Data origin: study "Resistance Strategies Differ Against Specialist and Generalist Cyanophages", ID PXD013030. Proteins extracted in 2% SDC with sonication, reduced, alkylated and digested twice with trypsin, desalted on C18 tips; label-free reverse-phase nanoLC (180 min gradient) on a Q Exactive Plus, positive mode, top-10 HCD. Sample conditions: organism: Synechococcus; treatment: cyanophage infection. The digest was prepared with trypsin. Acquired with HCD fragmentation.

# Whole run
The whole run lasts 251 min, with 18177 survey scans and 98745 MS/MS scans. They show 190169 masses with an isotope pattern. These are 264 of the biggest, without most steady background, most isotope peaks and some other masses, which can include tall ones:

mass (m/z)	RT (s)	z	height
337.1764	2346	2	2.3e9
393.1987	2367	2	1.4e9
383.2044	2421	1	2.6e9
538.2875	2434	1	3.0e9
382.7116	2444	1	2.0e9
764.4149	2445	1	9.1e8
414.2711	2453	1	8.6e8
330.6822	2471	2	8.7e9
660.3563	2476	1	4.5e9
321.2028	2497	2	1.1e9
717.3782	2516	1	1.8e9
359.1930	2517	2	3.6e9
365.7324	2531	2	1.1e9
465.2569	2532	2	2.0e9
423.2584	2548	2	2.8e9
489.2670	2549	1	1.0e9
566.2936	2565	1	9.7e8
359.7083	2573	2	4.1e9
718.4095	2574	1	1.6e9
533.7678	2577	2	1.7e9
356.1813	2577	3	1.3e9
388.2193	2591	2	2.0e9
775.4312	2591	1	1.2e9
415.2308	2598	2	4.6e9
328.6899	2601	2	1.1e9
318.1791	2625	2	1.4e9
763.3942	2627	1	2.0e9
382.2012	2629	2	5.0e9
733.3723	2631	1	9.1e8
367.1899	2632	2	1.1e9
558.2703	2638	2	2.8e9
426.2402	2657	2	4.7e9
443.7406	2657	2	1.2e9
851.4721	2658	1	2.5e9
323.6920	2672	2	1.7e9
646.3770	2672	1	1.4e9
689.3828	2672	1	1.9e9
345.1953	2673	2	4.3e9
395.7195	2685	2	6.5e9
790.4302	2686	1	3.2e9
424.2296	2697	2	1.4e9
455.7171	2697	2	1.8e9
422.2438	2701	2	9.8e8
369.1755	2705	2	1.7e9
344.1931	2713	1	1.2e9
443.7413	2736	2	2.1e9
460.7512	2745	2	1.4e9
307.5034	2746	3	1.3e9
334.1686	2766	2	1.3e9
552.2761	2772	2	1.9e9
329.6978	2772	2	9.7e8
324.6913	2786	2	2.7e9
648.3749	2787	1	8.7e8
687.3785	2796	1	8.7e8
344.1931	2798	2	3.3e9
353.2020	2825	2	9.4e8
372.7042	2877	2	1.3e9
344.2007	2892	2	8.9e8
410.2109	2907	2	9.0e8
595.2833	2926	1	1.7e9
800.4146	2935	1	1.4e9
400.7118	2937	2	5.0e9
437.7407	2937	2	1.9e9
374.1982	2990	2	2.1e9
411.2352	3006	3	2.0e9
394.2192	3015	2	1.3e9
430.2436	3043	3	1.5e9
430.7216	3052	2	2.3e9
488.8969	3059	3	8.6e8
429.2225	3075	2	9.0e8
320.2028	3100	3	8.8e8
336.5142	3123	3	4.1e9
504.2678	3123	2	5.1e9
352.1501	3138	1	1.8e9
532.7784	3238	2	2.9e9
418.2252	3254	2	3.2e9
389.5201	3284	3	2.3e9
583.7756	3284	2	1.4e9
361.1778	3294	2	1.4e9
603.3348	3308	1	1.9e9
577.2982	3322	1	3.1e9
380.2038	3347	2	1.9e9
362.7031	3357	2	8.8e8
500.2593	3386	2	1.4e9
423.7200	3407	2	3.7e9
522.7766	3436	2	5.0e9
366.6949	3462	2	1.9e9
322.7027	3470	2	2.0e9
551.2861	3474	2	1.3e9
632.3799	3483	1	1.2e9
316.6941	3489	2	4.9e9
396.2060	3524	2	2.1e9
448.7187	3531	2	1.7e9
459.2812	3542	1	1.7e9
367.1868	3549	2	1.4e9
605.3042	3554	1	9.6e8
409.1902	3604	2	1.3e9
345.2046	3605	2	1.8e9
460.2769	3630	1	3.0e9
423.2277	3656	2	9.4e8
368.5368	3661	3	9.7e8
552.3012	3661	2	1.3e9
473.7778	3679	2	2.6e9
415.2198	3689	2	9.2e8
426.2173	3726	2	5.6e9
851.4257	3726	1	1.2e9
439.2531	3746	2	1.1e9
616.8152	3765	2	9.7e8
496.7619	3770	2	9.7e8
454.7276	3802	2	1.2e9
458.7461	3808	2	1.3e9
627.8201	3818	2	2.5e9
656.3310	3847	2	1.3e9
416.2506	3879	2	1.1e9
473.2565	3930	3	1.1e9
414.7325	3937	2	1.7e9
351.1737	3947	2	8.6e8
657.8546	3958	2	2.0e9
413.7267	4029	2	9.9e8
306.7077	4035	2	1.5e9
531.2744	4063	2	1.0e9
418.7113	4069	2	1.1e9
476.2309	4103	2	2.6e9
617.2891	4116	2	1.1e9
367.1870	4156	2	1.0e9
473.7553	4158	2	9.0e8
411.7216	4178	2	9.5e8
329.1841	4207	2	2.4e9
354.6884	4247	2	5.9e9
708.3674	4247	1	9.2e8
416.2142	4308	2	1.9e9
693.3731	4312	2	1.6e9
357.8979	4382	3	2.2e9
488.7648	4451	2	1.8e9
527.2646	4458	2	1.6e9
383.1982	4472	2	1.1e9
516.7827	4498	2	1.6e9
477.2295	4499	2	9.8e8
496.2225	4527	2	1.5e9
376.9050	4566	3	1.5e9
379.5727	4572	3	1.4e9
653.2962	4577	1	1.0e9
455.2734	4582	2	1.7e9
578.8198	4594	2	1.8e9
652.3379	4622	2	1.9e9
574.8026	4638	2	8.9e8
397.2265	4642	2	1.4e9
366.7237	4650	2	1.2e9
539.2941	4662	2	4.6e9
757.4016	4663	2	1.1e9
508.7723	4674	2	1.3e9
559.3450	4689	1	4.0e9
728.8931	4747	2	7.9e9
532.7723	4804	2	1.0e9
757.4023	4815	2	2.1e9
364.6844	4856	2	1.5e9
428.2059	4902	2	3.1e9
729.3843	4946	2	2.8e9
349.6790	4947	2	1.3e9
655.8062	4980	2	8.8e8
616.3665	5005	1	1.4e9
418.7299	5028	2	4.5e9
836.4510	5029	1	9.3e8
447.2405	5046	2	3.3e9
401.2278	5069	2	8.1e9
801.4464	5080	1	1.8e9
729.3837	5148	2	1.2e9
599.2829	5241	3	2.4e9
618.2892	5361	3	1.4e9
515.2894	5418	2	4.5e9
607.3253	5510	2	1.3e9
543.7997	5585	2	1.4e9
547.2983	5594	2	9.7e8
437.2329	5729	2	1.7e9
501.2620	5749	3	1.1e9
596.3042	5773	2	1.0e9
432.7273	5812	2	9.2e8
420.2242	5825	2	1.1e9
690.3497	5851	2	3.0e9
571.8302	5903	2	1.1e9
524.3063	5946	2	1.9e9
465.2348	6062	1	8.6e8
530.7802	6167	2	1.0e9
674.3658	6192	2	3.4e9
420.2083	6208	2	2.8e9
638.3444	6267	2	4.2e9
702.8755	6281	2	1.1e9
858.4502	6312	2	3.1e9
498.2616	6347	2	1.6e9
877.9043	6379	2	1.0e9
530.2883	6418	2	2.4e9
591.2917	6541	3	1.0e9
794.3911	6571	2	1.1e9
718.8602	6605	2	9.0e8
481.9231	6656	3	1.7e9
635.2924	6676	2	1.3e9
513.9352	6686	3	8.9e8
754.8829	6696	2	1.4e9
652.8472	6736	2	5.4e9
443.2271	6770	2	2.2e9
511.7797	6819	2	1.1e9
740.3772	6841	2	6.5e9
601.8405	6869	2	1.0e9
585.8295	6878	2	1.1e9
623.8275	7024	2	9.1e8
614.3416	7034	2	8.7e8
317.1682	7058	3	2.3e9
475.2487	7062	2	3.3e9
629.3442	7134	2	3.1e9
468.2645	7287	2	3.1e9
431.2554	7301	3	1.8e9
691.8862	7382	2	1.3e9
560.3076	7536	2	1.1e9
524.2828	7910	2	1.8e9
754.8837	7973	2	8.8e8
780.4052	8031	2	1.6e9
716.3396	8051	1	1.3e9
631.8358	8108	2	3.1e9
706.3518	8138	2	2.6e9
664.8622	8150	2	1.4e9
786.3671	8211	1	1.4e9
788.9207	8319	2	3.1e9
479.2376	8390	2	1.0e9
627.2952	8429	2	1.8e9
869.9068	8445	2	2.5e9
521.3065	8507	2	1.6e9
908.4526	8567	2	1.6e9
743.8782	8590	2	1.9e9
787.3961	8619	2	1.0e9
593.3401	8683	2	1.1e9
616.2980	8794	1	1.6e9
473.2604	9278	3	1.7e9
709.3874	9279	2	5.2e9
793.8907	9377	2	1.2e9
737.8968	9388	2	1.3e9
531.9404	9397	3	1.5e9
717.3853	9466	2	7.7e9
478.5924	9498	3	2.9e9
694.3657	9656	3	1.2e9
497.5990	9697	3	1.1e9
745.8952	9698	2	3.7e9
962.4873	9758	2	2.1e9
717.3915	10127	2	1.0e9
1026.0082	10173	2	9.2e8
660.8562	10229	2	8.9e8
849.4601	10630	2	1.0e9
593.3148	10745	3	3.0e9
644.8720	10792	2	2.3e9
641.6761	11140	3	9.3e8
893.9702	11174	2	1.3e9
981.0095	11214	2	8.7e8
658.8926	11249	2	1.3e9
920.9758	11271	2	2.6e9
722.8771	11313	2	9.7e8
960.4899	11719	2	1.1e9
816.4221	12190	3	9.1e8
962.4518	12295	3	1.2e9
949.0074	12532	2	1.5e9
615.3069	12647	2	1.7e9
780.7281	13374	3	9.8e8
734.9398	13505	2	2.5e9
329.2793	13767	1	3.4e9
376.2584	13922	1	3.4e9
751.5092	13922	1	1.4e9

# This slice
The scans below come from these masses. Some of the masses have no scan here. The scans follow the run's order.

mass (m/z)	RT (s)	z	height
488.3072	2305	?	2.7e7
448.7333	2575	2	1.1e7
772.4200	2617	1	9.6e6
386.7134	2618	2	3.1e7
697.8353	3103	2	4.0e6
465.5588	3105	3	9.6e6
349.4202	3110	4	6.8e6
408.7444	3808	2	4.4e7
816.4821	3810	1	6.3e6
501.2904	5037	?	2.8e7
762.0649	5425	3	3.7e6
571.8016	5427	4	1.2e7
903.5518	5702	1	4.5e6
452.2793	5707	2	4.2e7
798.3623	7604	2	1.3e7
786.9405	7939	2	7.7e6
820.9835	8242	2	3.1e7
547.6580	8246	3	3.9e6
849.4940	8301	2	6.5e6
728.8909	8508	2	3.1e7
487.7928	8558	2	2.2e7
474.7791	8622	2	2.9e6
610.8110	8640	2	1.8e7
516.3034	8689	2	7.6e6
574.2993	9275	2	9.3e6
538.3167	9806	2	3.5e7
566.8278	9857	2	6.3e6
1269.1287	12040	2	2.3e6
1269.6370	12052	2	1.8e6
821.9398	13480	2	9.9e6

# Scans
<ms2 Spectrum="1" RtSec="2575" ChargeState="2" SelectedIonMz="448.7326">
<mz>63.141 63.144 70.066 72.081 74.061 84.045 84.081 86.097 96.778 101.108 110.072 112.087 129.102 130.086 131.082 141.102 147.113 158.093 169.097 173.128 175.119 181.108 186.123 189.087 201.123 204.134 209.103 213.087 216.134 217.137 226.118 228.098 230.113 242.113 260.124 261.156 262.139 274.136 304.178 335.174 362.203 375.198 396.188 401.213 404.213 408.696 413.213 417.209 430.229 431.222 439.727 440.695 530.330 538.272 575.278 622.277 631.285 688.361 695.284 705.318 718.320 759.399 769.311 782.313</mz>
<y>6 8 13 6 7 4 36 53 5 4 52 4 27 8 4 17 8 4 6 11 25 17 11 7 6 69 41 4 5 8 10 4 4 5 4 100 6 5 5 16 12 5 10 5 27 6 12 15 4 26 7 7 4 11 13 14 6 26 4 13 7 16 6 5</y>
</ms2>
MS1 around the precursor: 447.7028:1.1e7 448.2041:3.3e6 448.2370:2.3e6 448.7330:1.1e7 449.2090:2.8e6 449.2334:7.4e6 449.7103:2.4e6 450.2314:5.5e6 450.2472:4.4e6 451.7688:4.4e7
Fragment matches:
mz,ion
84.045,E-H2O immonium
86.097,L/I immonium
110.072,H immonium
112.087,R-NH3 immonium
158.093,y1-NH3
175.119,y1
181.108,a2
209.103,b2
304.178,b3-H2O
375.198,y3
439.727,prec-H2O++
575.278,y5
688.361,y6
759.399,y7
Best hit: HAIAEAER [0.99]

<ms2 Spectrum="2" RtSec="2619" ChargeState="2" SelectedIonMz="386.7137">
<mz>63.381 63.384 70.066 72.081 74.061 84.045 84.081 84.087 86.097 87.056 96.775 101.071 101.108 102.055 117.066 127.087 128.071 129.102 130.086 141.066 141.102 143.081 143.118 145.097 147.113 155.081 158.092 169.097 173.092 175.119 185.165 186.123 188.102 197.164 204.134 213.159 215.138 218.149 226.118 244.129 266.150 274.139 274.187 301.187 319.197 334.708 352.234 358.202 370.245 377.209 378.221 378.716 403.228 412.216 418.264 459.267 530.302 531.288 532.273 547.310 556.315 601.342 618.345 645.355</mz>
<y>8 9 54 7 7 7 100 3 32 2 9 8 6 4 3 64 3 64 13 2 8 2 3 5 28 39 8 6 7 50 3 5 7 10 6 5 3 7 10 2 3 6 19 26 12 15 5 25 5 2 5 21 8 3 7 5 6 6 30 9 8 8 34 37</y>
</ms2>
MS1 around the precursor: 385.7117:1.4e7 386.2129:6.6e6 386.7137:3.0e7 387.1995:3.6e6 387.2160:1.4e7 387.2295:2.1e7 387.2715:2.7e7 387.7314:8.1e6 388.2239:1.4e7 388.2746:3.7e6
Fragment matches:
mz,ion
70.066,P immonium
72.081,V immonium
74.061,T immonium
84.045,E-H2O immonium
84.081,K-NH3 immonium
101.108,K immonium
102.055,E immonium
127.087,a2
129.102,y1-H2O
130.086,y1-NH3
147.113,y1
155.081,b2
218.149,y2
226.118,b3
301.187,y3-H2O
319.197,y3
358.202,y7++
418.264,y4
547.310,y5
618.345,y6
Best hit: GPAEVTAK [0.99]

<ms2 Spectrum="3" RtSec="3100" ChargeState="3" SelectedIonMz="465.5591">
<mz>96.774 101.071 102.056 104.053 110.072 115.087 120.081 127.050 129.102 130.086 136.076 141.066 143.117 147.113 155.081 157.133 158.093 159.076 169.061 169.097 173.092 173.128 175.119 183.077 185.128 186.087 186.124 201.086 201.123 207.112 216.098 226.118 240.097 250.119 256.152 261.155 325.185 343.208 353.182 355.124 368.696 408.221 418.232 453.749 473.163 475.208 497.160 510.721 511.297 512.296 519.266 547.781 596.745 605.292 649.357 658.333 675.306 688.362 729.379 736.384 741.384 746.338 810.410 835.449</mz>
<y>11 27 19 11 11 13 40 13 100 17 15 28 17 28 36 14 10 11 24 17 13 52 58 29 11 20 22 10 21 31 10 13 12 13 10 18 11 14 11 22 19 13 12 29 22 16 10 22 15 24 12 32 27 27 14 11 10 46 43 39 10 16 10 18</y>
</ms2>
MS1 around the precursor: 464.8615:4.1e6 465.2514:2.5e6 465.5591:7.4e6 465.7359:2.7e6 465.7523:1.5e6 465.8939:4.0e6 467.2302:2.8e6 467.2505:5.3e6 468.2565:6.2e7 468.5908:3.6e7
Fragment matches:
mz,ion
104.053,M immonium
110.072,H immonium
158.093,a2
169.061,b2-NH3
175.119,y1
186.087,b2
325.185,y5++
368.696,y6++
418.232,y7++
453.749,y8++
512.296,y4
519.266,y9++
547.781,y10++
605.292,y11++
649.357,y5
736.384,y6
835.449,y7
Best hit: ANN[+0.9840]GMAVSHSHIR [0.90]

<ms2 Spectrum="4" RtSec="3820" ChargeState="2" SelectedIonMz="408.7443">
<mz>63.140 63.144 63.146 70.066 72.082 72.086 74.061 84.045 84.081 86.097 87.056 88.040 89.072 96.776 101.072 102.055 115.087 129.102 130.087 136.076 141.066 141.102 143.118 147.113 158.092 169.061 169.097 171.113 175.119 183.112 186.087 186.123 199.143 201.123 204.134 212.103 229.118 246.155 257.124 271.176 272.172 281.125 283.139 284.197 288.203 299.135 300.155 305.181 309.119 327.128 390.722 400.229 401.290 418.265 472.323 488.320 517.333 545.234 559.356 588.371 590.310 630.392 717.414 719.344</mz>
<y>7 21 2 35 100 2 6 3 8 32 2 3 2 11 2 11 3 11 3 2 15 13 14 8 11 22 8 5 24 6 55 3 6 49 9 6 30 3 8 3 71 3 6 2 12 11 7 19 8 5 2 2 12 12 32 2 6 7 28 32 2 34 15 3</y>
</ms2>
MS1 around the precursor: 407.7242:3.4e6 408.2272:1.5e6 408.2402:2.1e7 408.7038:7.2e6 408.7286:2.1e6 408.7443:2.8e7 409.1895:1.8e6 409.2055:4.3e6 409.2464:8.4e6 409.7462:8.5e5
Fragment matches:
mz,ion
72.082,V immonium
74.061,T immonium
84.045,E-H2O immonium
84.081,K-NH3 immonium
86.097,L/I immonium
102.055,E immonium
129.102,y1-H2O
130.087,y1-NH3
147.113,y1
186.123,y2-H2O
201.123,a2
204.134,y2
229.118,b2
284.197,int AVL
300.155,b3
305.181,y3
400.229,prec-NH3++
418.265,y4
517.333,y5
588.371,y6
717.414,y7
Best hit: VEAVLTGK [0.99]

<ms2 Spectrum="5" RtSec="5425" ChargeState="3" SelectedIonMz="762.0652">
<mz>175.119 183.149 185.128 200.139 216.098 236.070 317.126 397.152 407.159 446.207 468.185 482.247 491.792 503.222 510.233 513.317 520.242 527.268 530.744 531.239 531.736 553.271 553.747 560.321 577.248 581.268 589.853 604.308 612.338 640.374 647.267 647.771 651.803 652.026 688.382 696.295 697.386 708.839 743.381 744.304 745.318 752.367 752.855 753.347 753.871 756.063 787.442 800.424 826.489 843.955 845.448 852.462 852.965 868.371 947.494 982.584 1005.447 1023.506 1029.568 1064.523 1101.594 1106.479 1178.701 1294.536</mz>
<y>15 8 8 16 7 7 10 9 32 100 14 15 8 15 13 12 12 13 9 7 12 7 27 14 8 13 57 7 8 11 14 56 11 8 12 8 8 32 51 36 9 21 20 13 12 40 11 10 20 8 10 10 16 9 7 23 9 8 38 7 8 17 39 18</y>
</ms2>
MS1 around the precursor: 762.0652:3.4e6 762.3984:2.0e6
Fragment matches:
mz,ion
175.119,y1
216.098,b3
468.185,b5
491.792,y9++
503.222,b10++
513.317,y4
553.271,a6
553.747,b11++
581.268,b6
589.853,y11++
640.374,y12++
651.803,b13++
696.295,b7
756.063,prec-H2O+++
826.489,y7
843.955,y16-NH3++
852.462,y16++
852.965,y16++ isotope
868.371,b9
982.584,y9
1005.447,b10
1106.479,b11
1178.701,y11
Best hit: GSADHIDATHTPVGVGQKPQLR [0.99]

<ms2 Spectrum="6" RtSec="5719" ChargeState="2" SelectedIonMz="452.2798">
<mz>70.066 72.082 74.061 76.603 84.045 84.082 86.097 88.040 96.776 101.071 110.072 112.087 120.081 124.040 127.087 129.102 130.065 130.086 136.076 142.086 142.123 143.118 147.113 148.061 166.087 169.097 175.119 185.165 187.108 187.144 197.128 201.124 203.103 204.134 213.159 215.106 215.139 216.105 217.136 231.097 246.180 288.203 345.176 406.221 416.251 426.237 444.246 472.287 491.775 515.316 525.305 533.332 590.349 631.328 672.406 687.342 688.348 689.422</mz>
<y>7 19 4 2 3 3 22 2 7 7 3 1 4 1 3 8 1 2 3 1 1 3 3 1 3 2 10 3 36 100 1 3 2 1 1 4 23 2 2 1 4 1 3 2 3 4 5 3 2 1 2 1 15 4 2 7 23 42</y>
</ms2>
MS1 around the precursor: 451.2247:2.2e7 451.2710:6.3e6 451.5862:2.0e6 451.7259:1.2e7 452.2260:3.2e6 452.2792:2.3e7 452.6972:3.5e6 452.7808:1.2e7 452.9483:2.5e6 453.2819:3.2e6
Fragment matches:
mz,ion
72.082,V immonium
74.061,a1
84.082,K-NH3 immonium
86.097,L/I immonium
129.102,y1-H2O
130.086,y1-NH3
147.113,y1
185.165,int IV-CO
187.144,a2
197.128,b2-H2O
201.124,int SL
213.159,int IV
215.139,b2
246.180,y2
345.176,int GSSL
515.316,y5-H2O
533.332,y5
590.349,y6
672.406,y7-NH3
689.422,y7
Best hit: TIVGSSLVK [0.99]

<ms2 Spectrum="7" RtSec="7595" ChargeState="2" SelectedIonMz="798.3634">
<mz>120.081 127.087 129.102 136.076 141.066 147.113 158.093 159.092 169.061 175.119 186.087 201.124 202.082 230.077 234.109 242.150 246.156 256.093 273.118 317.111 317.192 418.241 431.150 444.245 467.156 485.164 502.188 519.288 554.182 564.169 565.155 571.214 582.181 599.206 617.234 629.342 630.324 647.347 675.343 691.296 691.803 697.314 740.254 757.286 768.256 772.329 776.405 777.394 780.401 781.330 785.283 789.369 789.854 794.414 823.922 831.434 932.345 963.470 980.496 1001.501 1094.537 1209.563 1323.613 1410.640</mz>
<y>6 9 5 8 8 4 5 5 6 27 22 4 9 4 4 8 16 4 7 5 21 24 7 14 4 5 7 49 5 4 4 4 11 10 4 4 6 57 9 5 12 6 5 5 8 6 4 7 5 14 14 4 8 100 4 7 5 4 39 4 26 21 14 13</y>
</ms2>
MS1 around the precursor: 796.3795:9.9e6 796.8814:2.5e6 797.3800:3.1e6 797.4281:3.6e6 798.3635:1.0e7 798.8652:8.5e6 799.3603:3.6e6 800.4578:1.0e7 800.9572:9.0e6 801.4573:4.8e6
Fragment matches:
mz,ion
120.081,F immonium
158.093,a2
159.092,W immonium
169.061,b2-NH3
175.119,y1
186.087,b2
202.082,int NS
230.077,int ND
246.156,y2
256.093,b3-NH3
273.118,b3
317.111,int SND
317.192,y3
418.241,y4
431.150,int NSND
485.164,b5-NH3
502.188,b5
519.288,y5
599.206,b6-NH3
629.342,y6-H2O
630.324,y6-NH3
647.347,y6
697.314,y12-NH3++
776.405,y7-H2O
777.394,y7-NH3
785.283,b7-NH3
789.854,prec-NH3++
794.414,y7
932.345,b8-NH3
963.470,y8-NH3
980.496,y8
1094.537,y9
1209.563,y10
1323.613,y11
1410.640,y12
Best hit: ANSNDNWFQTTAAR [0.99]

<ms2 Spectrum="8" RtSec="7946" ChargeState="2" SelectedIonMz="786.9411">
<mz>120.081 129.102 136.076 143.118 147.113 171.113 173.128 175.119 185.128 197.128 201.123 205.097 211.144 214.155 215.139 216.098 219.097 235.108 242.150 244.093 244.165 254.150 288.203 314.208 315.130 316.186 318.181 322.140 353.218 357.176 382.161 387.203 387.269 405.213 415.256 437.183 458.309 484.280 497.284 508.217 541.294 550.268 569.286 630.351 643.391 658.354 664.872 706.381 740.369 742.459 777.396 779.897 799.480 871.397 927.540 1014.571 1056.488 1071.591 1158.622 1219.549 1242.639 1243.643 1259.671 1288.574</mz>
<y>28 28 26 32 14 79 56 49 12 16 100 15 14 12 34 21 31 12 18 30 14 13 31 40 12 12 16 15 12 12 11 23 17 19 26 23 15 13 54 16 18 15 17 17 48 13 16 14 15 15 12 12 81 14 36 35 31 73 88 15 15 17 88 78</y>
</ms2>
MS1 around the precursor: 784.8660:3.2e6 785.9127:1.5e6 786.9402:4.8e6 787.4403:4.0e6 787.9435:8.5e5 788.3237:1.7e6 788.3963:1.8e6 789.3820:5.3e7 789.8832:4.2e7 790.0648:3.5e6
Fragment matches:
mz,ion
143.118,int AV-CO
171.113,int AV
173.128,a2
175.119,y1
197.128,int IT-H2O
201.123,b2
215.139,int IT
216.098,int SQ
242.150,int AAV
288.203,y2
314.208,b3
387.269,y3
415.256,b4
458.309,y4
484.280,b5-H2O
541.294,b6-H2O
643.391,y6
742.459,y7
799.480,y8
927.540,y9
1014.571,y10
1071.591,y11
1158.622,y12
1242.639,y13-NH3
1243.643,y13-NH3 isotope
1259.671,y13
Best hit: SLITSGSQGVNAAVIR [0.99]

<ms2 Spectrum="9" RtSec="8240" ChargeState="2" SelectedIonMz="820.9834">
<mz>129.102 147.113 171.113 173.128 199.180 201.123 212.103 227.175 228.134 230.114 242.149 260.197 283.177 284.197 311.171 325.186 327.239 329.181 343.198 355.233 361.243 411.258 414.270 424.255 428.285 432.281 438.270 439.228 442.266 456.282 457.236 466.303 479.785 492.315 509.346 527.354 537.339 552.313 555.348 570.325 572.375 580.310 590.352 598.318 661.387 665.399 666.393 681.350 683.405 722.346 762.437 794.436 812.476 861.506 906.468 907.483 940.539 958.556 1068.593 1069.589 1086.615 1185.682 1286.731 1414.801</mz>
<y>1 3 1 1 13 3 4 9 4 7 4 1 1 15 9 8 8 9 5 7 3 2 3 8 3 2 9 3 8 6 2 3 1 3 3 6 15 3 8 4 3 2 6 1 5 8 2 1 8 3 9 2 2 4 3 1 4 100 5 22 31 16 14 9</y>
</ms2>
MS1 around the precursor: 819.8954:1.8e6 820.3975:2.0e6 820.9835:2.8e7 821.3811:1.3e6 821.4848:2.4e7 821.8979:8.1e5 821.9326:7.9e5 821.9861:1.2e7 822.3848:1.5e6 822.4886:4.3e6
Fragment matches:
mz,ion
129.102,y1-H2O
147.113,y1
171.113,int LG
173.128,int TV-CO
199.180,a2
201.123,int TV
212.103,int GAT-H2O
227.175,b2
228.134,int VQ
230.114,int GAT
242.149,int LGA
260.197,y2
284.197,b3
311.171,int TVQ-H2O
325.186,int VQP
327.239,a4
329.181,int TVQ
343.198,int LGAT
355.233,b4
361.243,y3
414.270,y4-H2O
424.255,int VQPV
428.285,a5
432.281,y4
438.270,b5-H2O
456.282,b5
479.785,y10++
527.354,a6
537.339,b6-H2O
555.348,b6
590.352,y6
661.387,y7
665.399,b7-H2O
683.405,b7
762.437,y8
812.476,prec-NH3++
861.506,y9
940.539,y10-H2O
958.556,y10
1069.589,y11-NH3
1086.615,y11
1185.682,y12
1286.731,y13
1414.801,y15
Best hit: LLGATVQPVTAGTATLK [0.99]

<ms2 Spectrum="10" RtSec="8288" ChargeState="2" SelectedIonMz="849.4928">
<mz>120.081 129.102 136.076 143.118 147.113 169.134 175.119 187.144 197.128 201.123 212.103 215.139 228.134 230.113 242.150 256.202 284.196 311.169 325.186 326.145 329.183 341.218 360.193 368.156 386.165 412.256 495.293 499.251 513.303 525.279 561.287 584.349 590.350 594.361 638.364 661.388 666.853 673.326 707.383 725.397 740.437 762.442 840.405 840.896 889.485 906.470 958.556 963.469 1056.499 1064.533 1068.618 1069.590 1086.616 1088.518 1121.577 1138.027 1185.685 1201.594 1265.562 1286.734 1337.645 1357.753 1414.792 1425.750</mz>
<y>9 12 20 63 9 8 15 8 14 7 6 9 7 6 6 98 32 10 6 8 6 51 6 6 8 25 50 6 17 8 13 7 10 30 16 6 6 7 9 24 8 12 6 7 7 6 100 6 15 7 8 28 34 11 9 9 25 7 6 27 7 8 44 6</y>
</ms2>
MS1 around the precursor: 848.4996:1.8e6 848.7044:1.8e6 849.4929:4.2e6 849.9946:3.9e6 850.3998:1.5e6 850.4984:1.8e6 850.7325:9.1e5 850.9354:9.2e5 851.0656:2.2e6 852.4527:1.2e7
Relative to scan 9, the neutral mass is about 57.02 Da heavier. Recurring here: scan 9's y6, y7, y8, y10, y11, y12, y13 and y15. Moved by the same mass: scan 9's b2 to 284.196, b3 to 341.218, b4 to 412.256, b5 to 513.303, b7 to 740.437.
Fragment matches:
mz,ion
129.102,y1-H2O
143.118,a1
147.113,y1
169.134,int PV-CO
187.144,int TL-CO
197.128,int PV
201.123,int TV
212.103,int GAT-H2O
215.139,int TL
228.134,int VQ
230.113,int GAT
242.150,int LGA
256.202,a2
284.196,b2
311.169,int TVQ-H2O
325.186,int VQP
329.183,int TVQ
341.218,b3
412.256,b4
495.293,b5-H2O
513.303,b5
590.350,y6
594.361,b6-H2O
661.388,y7
740.437,b7
762.442,y8
958.556,y10
1069.590,y11-NH3
1086.616,y11
1185.685,y12
1286.734,y13
1414.792,y15
Best hit: [+57.0215]-LLGATVQPVTAGTATLK [0.70]

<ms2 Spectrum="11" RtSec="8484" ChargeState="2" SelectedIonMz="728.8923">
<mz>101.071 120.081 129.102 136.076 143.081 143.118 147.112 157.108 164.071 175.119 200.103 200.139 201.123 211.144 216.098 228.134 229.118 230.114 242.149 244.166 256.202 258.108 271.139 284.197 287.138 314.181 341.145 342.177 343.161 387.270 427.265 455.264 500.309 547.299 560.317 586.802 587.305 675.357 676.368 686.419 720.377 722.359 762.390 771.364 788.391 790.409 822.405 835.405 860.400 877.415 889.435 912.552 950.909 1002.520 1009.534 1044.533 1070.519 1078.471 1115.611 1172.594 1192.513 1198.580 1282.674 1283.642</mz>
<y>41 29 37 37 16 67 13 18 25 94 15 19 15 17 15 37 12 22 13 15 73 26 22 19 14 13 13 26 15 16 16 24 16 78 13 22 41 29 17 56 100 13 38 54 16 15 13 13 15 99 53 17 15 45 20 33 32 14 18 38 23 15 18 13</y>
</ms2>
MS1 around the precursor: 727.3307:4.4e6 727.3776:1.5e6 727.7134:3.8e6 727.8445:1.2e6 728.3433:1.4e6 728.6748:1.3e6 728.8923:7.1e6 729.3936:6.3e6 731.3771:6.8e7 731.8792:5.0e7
Fragment matches:
mz,ion
101.071,Q immonium
129.102,y1-H2O
143.081,b2
147.112,y1
200.103,int AAG
242.149,int GAL
244.166,y2
271.139,b4
314.181,a5
342.177,b5
427.265,a6
455.264,b6
720.377,prec-NH3++
771.364,y7-NH3
788.391,y7
889.435,y8
1002.520,y9
1115.611,y10
Best hit: AAAGALITNTNSQPK [0.90]

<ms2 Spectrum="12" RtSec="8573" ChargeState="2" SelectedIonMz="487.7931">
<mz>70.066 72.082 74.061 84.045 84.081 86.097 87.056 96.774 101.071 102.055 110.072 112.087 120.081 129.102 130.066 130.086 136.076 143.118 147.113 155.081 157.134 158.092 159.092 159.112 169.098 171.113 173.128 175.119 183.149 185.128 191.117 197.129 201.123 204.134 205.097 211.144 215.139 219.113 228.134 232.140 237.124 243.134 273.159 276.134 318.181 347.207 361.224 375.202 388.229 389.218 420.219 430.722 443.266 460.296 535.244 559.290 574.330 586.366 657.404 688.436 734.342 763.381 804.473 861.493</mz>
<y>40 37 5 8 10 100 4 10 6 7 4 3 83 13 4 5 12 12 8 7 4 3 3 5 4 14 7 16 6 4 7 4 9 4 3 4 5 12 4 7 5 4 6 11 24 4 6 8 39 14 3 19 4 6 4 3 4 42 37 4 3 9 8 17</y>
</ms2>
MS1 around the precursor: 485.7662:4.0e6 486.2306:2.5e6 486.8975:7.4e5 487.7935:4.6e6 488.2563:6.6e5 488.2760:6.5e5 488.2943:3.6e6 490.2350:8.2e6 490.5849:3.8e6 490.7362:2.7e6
Fragment matches:
mz,ion
72.082,V immonium
86.097,L/I immonium
112.087,R-NH3 immonium
120.081,F immonium
143.118,a2
158.092,y1-NH3
171.113,b2
175.119,y1
191.117,int FA-CO
205.097,int GF
219.113,int FA
232.140,y2
276.134,int GFA
318.181,b3
361.224,a4
375.202,int GFAV
388.229,y4
389.218,b4
586.366,y6
657.404,y7
804.473,y8
861.493,y9
Best hit: LGFAVVGVGR [0.99]

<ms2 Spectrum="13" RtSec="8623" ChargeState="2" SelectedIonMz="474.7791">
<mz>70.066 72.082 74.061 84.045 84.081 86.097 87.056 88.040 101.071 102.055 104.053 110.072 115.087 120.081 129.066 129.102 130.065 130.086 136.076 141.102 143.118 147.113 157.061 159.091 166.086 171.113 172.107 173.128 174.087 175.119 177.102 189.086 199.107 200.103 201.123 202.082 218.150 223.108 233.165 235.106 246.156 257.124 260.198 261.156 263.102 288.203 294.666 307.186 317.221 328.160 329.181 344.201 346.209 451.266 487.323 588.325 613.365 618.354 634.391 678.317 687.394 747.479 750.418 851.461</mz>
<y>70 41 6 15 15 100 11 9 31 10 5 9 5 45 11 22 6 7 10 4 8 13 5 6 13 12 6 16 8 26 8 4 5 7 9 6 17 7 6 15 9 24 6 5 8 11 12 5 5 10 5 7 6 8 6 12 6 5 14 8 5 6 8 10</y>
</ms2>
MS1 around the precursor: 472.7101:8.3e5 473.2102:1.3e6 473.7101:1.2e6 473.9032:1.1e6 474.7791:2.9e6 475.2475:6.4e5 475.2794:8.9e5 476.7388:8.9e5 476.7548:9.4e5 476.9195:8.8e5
Fragment matches:
mz,ion
72.082,V immonium
84.081,K-NH3 immonium
86.097,L/I immonium
87.056,a1
120.081,F immonium
129.102,y1-H2O
130.086,y1-NH3
147.113,y1
174.087,a2
202.082,b2
260.198,y2
317.221,y3
487.323,y5
634.391,y6
747.479,y7
Best hit: NSLFAVGLK [0.85]

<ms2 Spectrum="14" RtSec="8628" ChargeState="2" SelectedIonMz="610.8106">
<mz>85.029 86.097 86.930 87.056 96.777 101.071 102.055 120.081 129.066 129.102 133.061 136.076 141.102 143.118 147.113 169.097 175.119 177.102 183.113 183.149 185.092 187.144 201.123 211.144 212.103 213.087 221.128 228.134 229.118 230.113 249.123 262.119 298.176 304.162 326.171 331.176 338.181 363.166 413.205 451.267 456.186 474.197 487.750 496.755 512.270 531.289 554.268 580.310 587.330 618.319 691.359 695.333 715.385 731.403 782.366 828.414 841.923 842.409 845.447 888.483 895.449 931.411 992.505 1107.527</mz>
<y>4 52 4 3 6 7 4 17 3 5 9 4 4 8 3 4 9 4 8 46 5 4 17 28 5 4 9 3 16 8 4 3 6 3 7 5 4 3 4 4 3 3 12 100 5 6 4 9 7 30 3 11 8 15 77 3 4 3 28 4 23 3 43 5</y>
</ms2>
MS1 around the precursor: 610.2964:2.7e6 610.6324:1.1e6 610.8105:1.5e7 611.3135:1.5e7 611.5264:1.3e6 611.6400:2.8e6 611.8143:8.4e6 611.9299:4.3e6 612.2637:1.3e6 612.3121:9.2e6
Fragment matches:
mz,ion
86.097,L/I immonium
102.055,E immonium
136.076,Y immonium
175.119,y1
183.149,int PL-CO
185.092,int DP-CO
201.123,a2
211.144,int PL
213.087,int DP
229.118,b2
298.176,a3
326.171,b3
338.181,y2
413.205,int DPLS
451.267,y3
487.750,y8-H2O++
496.755,y8++
554.268,y9++
580.310,y4
695.333,y5
782.366,y6
895.449,y7
992.505,y8
1107.527,y9
Best hit: IDPLSDELYR [0.99]

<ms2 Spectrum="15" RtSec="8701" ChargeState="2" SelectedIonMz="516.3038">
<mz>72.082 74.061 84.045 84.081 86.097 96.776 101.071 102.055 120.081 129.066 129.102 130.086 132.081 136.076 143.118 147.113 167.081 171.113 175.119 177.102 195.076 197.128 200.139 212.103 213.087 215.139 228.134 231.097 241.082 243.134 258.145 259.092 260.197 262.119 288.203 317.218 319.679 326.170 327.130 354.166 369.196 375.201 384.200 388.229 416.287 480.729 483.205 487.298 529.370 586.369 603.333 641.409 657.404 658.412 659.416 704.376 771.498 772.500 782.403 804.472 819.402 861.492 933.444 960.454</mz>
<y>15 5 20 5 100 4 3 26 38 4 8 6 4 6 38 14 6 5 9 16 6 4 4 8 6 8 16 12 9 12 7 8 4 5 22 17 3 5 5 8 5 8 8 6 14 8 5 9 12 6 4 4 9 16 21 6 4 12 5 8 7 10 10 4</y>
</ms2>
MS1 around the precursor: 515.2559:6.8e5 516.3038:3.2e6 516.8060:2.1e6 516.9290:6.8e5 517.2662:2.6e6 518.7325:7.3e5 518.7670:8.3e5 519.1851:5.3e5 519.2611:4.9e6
Relative to scan 12, this peptide measures about 57.02 Da heavier. Recurring here: that scan's y1, y4, y6, y7, y8 and y9. Shifted by that mass: scan 12's b2 to 228.134, b3 to 375.201.
Fragment matches:
mz,ion
72.082,V immonium
86.097,L/I immonium
120.081,F immonium
143.118,a1
171.113,b1
175.119,y1
200.139,a2
228.134,b2
375.201,b3
388.229,y4
487.298,y5
586.369,y6
657.404,y7
804.472,y8
861.492,y9
Best hit: [+57.0215]-LGFAVVGVGR [0.85]

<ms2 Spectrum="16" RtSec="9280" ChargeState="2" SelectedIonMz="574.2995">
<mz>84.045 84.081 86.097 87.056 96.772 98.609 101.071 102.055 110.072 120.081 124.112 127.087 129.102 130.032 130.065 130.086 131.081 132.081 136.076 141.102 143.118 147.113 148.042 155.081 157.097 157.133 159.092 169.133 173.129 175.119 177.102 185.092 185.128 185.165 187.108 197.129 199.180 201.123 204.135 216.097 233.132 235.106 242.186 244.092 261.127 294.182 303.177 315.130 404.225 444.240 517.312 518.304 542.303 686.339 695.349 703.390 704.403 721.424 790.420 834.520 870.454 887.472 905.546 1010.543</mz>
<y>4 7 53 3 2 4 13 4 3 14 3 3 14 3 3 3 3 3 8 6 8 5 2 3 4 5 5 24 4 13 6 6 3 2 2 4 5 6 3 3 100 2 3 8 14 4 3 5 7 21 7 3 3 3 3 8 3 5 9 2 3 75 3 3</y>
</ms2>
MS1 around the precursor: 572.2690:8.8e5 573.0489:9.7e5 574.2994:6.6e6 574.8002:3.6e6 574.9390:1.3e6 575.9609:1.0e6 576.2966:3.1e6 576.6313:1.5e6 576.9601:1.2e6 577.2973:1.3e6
Fragment matches:
mz,ion
84.045,Q-NH3 immonium
86.097,L/I immonium
101.071,Q immonium
157.097,int PS-CO
159.092,W immonium
175.119,y1
185.092,int PS
197.129,b2-CH4SO
233.132,a2
261.127,b2
294.182,b3-CH4SO
303.177,y2
404.225,y3
444.240,y7++
517.312,y4
542.303,prec-CH4SO++
703.390,y5
790.420,y6
870.454,y7-NH3
887.472,y7
Best hit: M[+15.9949]LPSWLTQR [0.99]

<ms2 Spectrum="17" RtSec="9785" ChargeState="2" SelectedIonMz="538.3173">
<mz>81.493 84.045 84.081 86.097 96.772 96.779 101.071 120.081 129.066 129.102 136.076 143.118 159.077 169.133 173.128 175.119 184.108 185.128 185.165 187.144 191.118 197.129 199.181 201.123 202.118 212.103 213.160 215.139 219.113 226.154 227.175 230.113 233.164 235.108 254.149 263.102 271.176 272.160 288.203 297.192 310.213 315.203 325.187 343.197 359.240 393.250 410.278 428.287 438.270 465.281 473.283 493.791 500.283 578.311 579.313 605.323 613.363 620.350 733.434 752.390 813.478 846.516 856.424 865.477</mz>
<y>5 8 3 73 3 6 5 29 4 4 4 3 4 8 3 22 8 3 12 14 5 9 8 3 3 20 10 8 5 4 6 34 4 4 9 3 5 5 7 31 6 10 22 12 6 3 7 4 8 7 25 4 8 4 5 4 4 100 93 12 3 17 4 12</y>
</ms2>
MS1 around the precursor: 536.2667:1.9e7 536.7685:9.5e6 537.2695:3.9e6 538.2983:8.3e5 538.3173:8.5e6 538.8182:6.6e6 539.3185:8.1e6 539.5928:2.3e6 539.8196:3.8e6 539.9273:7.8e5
Fragment matches:
mz,ion
86.097,L/I immonium
101.071,a2
120.081,F immonium
129.066,b2
159.077,int GT
175.119,y1
185.128,int AL
187.144,int TL-CO
197.129,int TL-H2O
199.181,int LL-CO
202.118,a3
212.103,b3-H2O
215.139,int TL
227.175,int LL
230.113,b3
254.149,int GTL-H2O
271.176,y2-NH3
272.160,int GTL
288.203,y2
315.203,a4
325.187,b4-H2O
343.197,b4
359.240,y3
438.270,b5-H2O
465.281,y8-H2O++
473.283,y4
493.791,y9-H2O++
620.350,y5
733.434,y6
846.516,y7
Best hit: AGTLLFNALR [0.99]

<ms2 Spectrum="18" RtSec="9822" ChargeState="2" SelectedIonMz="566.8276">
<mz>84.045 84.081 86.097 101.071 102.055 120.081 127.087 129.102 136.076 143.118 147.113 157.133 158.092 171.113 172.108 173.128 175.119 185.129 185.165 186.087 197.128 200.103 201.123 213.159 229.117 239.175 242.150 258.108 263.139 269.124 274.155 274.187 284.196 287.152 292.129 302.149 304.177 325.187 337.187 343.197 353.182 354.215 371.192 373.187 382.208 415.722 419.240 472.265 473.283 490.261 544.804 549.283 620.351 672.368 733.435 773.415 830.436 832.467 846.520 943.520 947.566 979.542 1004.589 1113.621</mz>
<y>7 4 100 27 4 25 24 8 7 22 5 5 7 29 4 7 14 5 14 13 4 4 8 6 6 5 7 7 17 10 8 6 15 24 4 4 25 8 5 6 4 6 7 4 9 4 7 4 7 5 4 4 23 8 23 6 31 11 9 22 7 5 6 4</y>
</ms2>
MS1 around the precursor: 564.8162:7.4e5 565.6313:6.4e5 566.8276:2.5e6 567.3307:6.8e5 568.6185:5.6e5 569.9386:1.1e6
Against scan 17, this peptide measures about 57.02 Da heavier. Recurring here: scan 17's y1, y4, y5, y6 and y7. Shifted by that mass: scan 17's b2 to 186.087.
Fragment matches:
mz,ion
86.097,L/I immonium
101.071,a1
120.081,F immonium
158.092,a2
175.119,y1
186.087,b2
269.124,b3-H2O
382.208,b4-H2O
473.283,y4
620.351,y5
733.435,y6
846.520,y7
947.566,y8
1004.589,y9
Best hit: [+57.0215]-AGTLLFNALR [0.85]

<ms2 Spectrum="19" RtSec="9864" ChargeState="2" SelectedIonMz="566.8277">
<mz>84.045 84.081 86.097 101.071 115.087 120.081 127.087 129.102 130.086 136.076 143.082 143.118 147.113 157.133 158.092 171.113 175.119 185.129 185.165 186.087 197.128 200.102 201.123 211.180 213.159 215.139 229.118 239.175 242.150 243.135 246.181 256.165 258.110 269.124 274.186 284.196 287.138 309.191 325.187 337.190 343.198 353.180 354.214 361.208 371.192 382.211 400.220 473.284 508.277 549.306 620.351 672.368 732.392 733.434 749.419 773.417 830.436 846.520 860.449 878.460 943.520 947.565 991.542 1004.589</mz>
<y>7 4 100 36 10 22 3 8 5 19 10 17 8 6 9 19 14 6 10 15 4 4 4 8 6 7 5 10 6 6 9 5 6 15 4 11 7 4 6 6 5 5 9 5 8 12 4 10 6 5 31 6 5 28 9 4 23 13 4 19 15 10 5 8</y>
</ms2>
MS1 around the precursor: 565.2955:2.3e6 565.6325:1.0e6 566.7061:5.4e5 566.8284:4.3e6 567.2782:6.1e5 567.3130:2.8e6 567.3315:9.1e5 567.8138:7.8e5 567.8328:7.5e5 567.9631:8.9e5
The same precursor as scan 18. The peaks in common include that scan's b2, y1, y4, y5, y6, y7, y8 and y9.
Fragment matches:
mz,ion
86.097,L/I immonium
101.071,a1
120.081,F immonium
157.133,int AL-CO
158.092,a2
175.119,y1
185.129,int AL
186.087,b2
197.128,int TL-H2O
215.139,int TL
269.124,b3-H2O
287.138,b3
382.211,b4-H2O
400.220,b4
473.284,y4
620.351,y5
733.434,y6
846.520,y7
947.565,y8
1004.589,y9
Best hit: [+57.0215]-AGTLLFNALR [0.85]

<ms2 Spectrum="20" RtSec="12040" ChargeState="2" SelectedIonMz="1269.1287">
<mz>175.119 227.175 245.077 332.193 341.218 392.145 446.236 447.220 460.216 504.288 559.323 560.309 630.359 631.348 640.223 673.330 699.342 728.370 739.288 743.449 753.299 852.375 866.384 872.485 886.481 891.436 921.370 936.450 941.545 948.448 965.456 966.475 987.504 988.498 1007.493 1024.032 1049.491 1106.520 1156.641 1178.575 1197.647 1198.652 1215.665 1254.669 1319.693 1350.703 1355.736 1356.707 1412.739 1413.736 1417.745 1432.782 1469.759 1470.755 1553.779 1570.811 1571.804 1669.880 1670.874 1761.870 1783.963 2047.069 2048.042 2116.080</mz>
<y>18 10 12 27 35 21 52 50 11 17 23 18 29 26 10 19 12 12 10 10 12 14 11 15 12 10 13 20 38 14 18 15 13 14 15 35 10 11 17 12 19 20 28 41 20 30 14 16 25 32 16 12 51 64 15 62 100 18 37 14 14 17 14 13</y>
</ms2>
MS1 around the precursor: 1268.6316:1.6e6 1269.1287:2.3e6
Fragment matches:
mz,ion
175.119,y1
245.077,b2
392.145,b3
941.545,y8
1024.032,y17++
1156.641,y10
1319.693,y11
1432.782,y12
2047.069,y17
Best hit: DEFVPLM[+15.9949]QEIYSQPVQESLIR [0.90]

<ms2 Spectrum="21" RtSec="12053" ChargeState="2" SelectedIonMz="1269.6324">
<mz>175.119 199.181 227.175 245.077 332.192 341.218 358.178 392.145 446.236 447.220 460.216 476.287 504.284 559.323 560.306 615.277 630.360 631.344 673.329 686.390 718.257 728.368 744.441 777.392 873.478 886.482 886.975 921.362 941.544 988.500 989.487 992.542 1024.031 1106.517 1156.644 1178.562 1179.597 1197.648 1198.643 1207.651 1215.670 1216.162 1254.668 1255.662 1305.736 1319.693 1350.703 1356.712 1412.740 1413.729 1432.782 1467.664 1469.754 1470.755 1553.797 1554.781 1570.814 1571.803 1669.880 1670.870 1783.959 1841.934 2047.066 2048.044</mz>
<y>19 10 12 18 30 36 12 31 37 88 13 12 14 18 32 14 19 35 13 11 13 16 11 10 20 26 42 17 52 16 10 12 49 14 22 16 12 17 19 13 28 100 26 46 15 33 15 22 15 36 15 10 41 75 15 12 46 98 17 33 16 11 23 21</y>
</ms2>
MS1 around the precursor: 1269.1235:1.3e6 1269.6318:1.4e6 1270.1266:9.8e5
Fragment matches:
mz,ion
175.119,y1
245.077,b2
392.145,b3
941.544,y8
1024.031,y17++
1156.644,y10
1319.693,y11
1432.782,y12
2047.066,y17
Best hit: DEFVPLM[+15.9949]QEIYSQPVQESLIR via the M+1 peak [0.90]

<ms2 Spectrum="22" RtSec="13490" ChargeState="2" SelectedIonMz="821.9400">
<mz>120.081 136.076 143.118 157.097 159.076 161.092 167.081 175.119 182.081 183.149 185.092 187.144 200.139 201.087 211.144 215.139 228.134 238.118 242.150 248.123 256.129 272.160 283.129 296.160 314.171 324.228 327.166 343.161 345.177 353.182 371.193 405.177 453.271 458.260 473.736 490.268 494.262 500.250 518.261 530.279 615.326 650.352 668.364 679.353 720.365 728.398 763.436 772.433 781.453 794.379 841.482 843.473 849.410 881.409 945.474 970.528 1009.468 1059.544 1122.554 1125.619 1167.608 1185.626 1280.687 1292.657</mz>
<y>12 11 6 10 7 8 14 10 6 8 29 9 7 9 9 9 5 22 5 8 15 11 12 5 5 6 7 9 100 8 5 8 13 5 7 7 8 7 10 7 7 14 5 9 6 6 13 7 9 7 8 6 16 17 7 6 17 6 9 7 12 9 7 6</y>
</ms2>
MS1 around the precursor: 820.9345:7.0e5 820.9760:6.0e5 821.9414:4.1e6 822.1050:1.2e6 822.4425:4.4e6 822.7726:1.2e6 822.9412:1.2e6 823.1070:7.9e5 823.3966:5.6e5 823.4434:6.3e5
Fragment matches:
mz,ion
120.081,F immonium
161.092,y2
201.087,b2
238.118,int PSA-H2O
242.150,int ALG
248.123,y3
256.129,int PSA
272.160,int GTL
296.160,b3-H2O
314.171,b3
324.228,int PLL
327.166,y4-H2O
345.177,y4
353.182,b4-H2O
371.193,b4
453.271,int PLLE
458.260,y5
490.268,a5
500.250,b5-H2O
518.261,b5
728.398,b7
841.482,b8
970.528,b9
1125.619,y12
1167.608,b12-H2O
1185.626,b12
1280.687,b13-H2O
Best hit: EALGFPLLEGGTLPSAA [0.99]

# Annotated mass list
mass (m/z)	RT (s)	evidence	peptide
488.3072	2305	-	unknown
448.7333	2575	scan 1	HAIAEAER
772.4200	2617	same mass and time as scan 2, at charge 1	GPAEVTAK
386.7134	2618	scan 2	GPAEVTAK
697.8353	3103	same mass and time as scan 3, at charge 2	ANN[+0.9840]GMAVSHSHIR
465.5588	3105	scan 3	ANN[+0.9840]GMAVSHSHIR
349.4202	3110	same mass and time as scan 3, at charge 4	ANN[+0.9840]GMAVSHSHIR
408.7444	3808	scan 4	VEAVLTGK
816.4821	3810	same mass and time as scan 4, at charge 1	VEAVLTGK
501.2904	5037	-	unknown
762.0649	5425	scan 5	GSADHIDATHTPVGVGQKPQLR
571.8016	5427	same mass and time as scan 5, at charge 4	GSADHIDATHTPVGVGQKPQLR
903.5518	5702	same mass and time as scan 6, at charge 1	TIVGSSLVK
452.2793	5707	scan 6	TIVGSSLVK
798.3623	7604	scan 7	ANSNDNWFQTTAAR
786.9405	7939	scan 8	SLITSGSQGVNAAVIR
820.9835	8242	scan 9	LLGATVQPVTAGTATLK
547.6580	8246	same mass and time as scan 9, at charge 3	LLGATVQPVTAGTATLK
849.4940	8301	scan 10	[+57.0215]-LLGATVQPVTAGTATLK (uncertain)
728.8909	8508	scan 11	AAAGALITNTNSQPK
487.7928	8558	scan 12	LGFAVVGVGR
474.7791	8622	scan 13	NSLFAVGLK
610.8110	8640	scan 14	IDPLSDELYR
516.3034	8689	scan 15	[+57.0215]-LGFAVVGVGR
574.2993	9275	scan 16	M[+15.9949]LPSWLTQR
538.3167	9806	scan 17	AGTLLFNALR
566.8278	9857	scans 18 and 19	[+57.0215]-AGTLLFNALR
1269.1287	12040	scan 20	DEFVPLM[+15.9949]QEIYSQPVQESLIR
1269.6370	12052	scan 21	DEFVPLM[+15.9949]QEIYSQPVQESLIR via the M+1 peak
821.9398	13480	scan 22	EALGFPLLEGGTLPSAA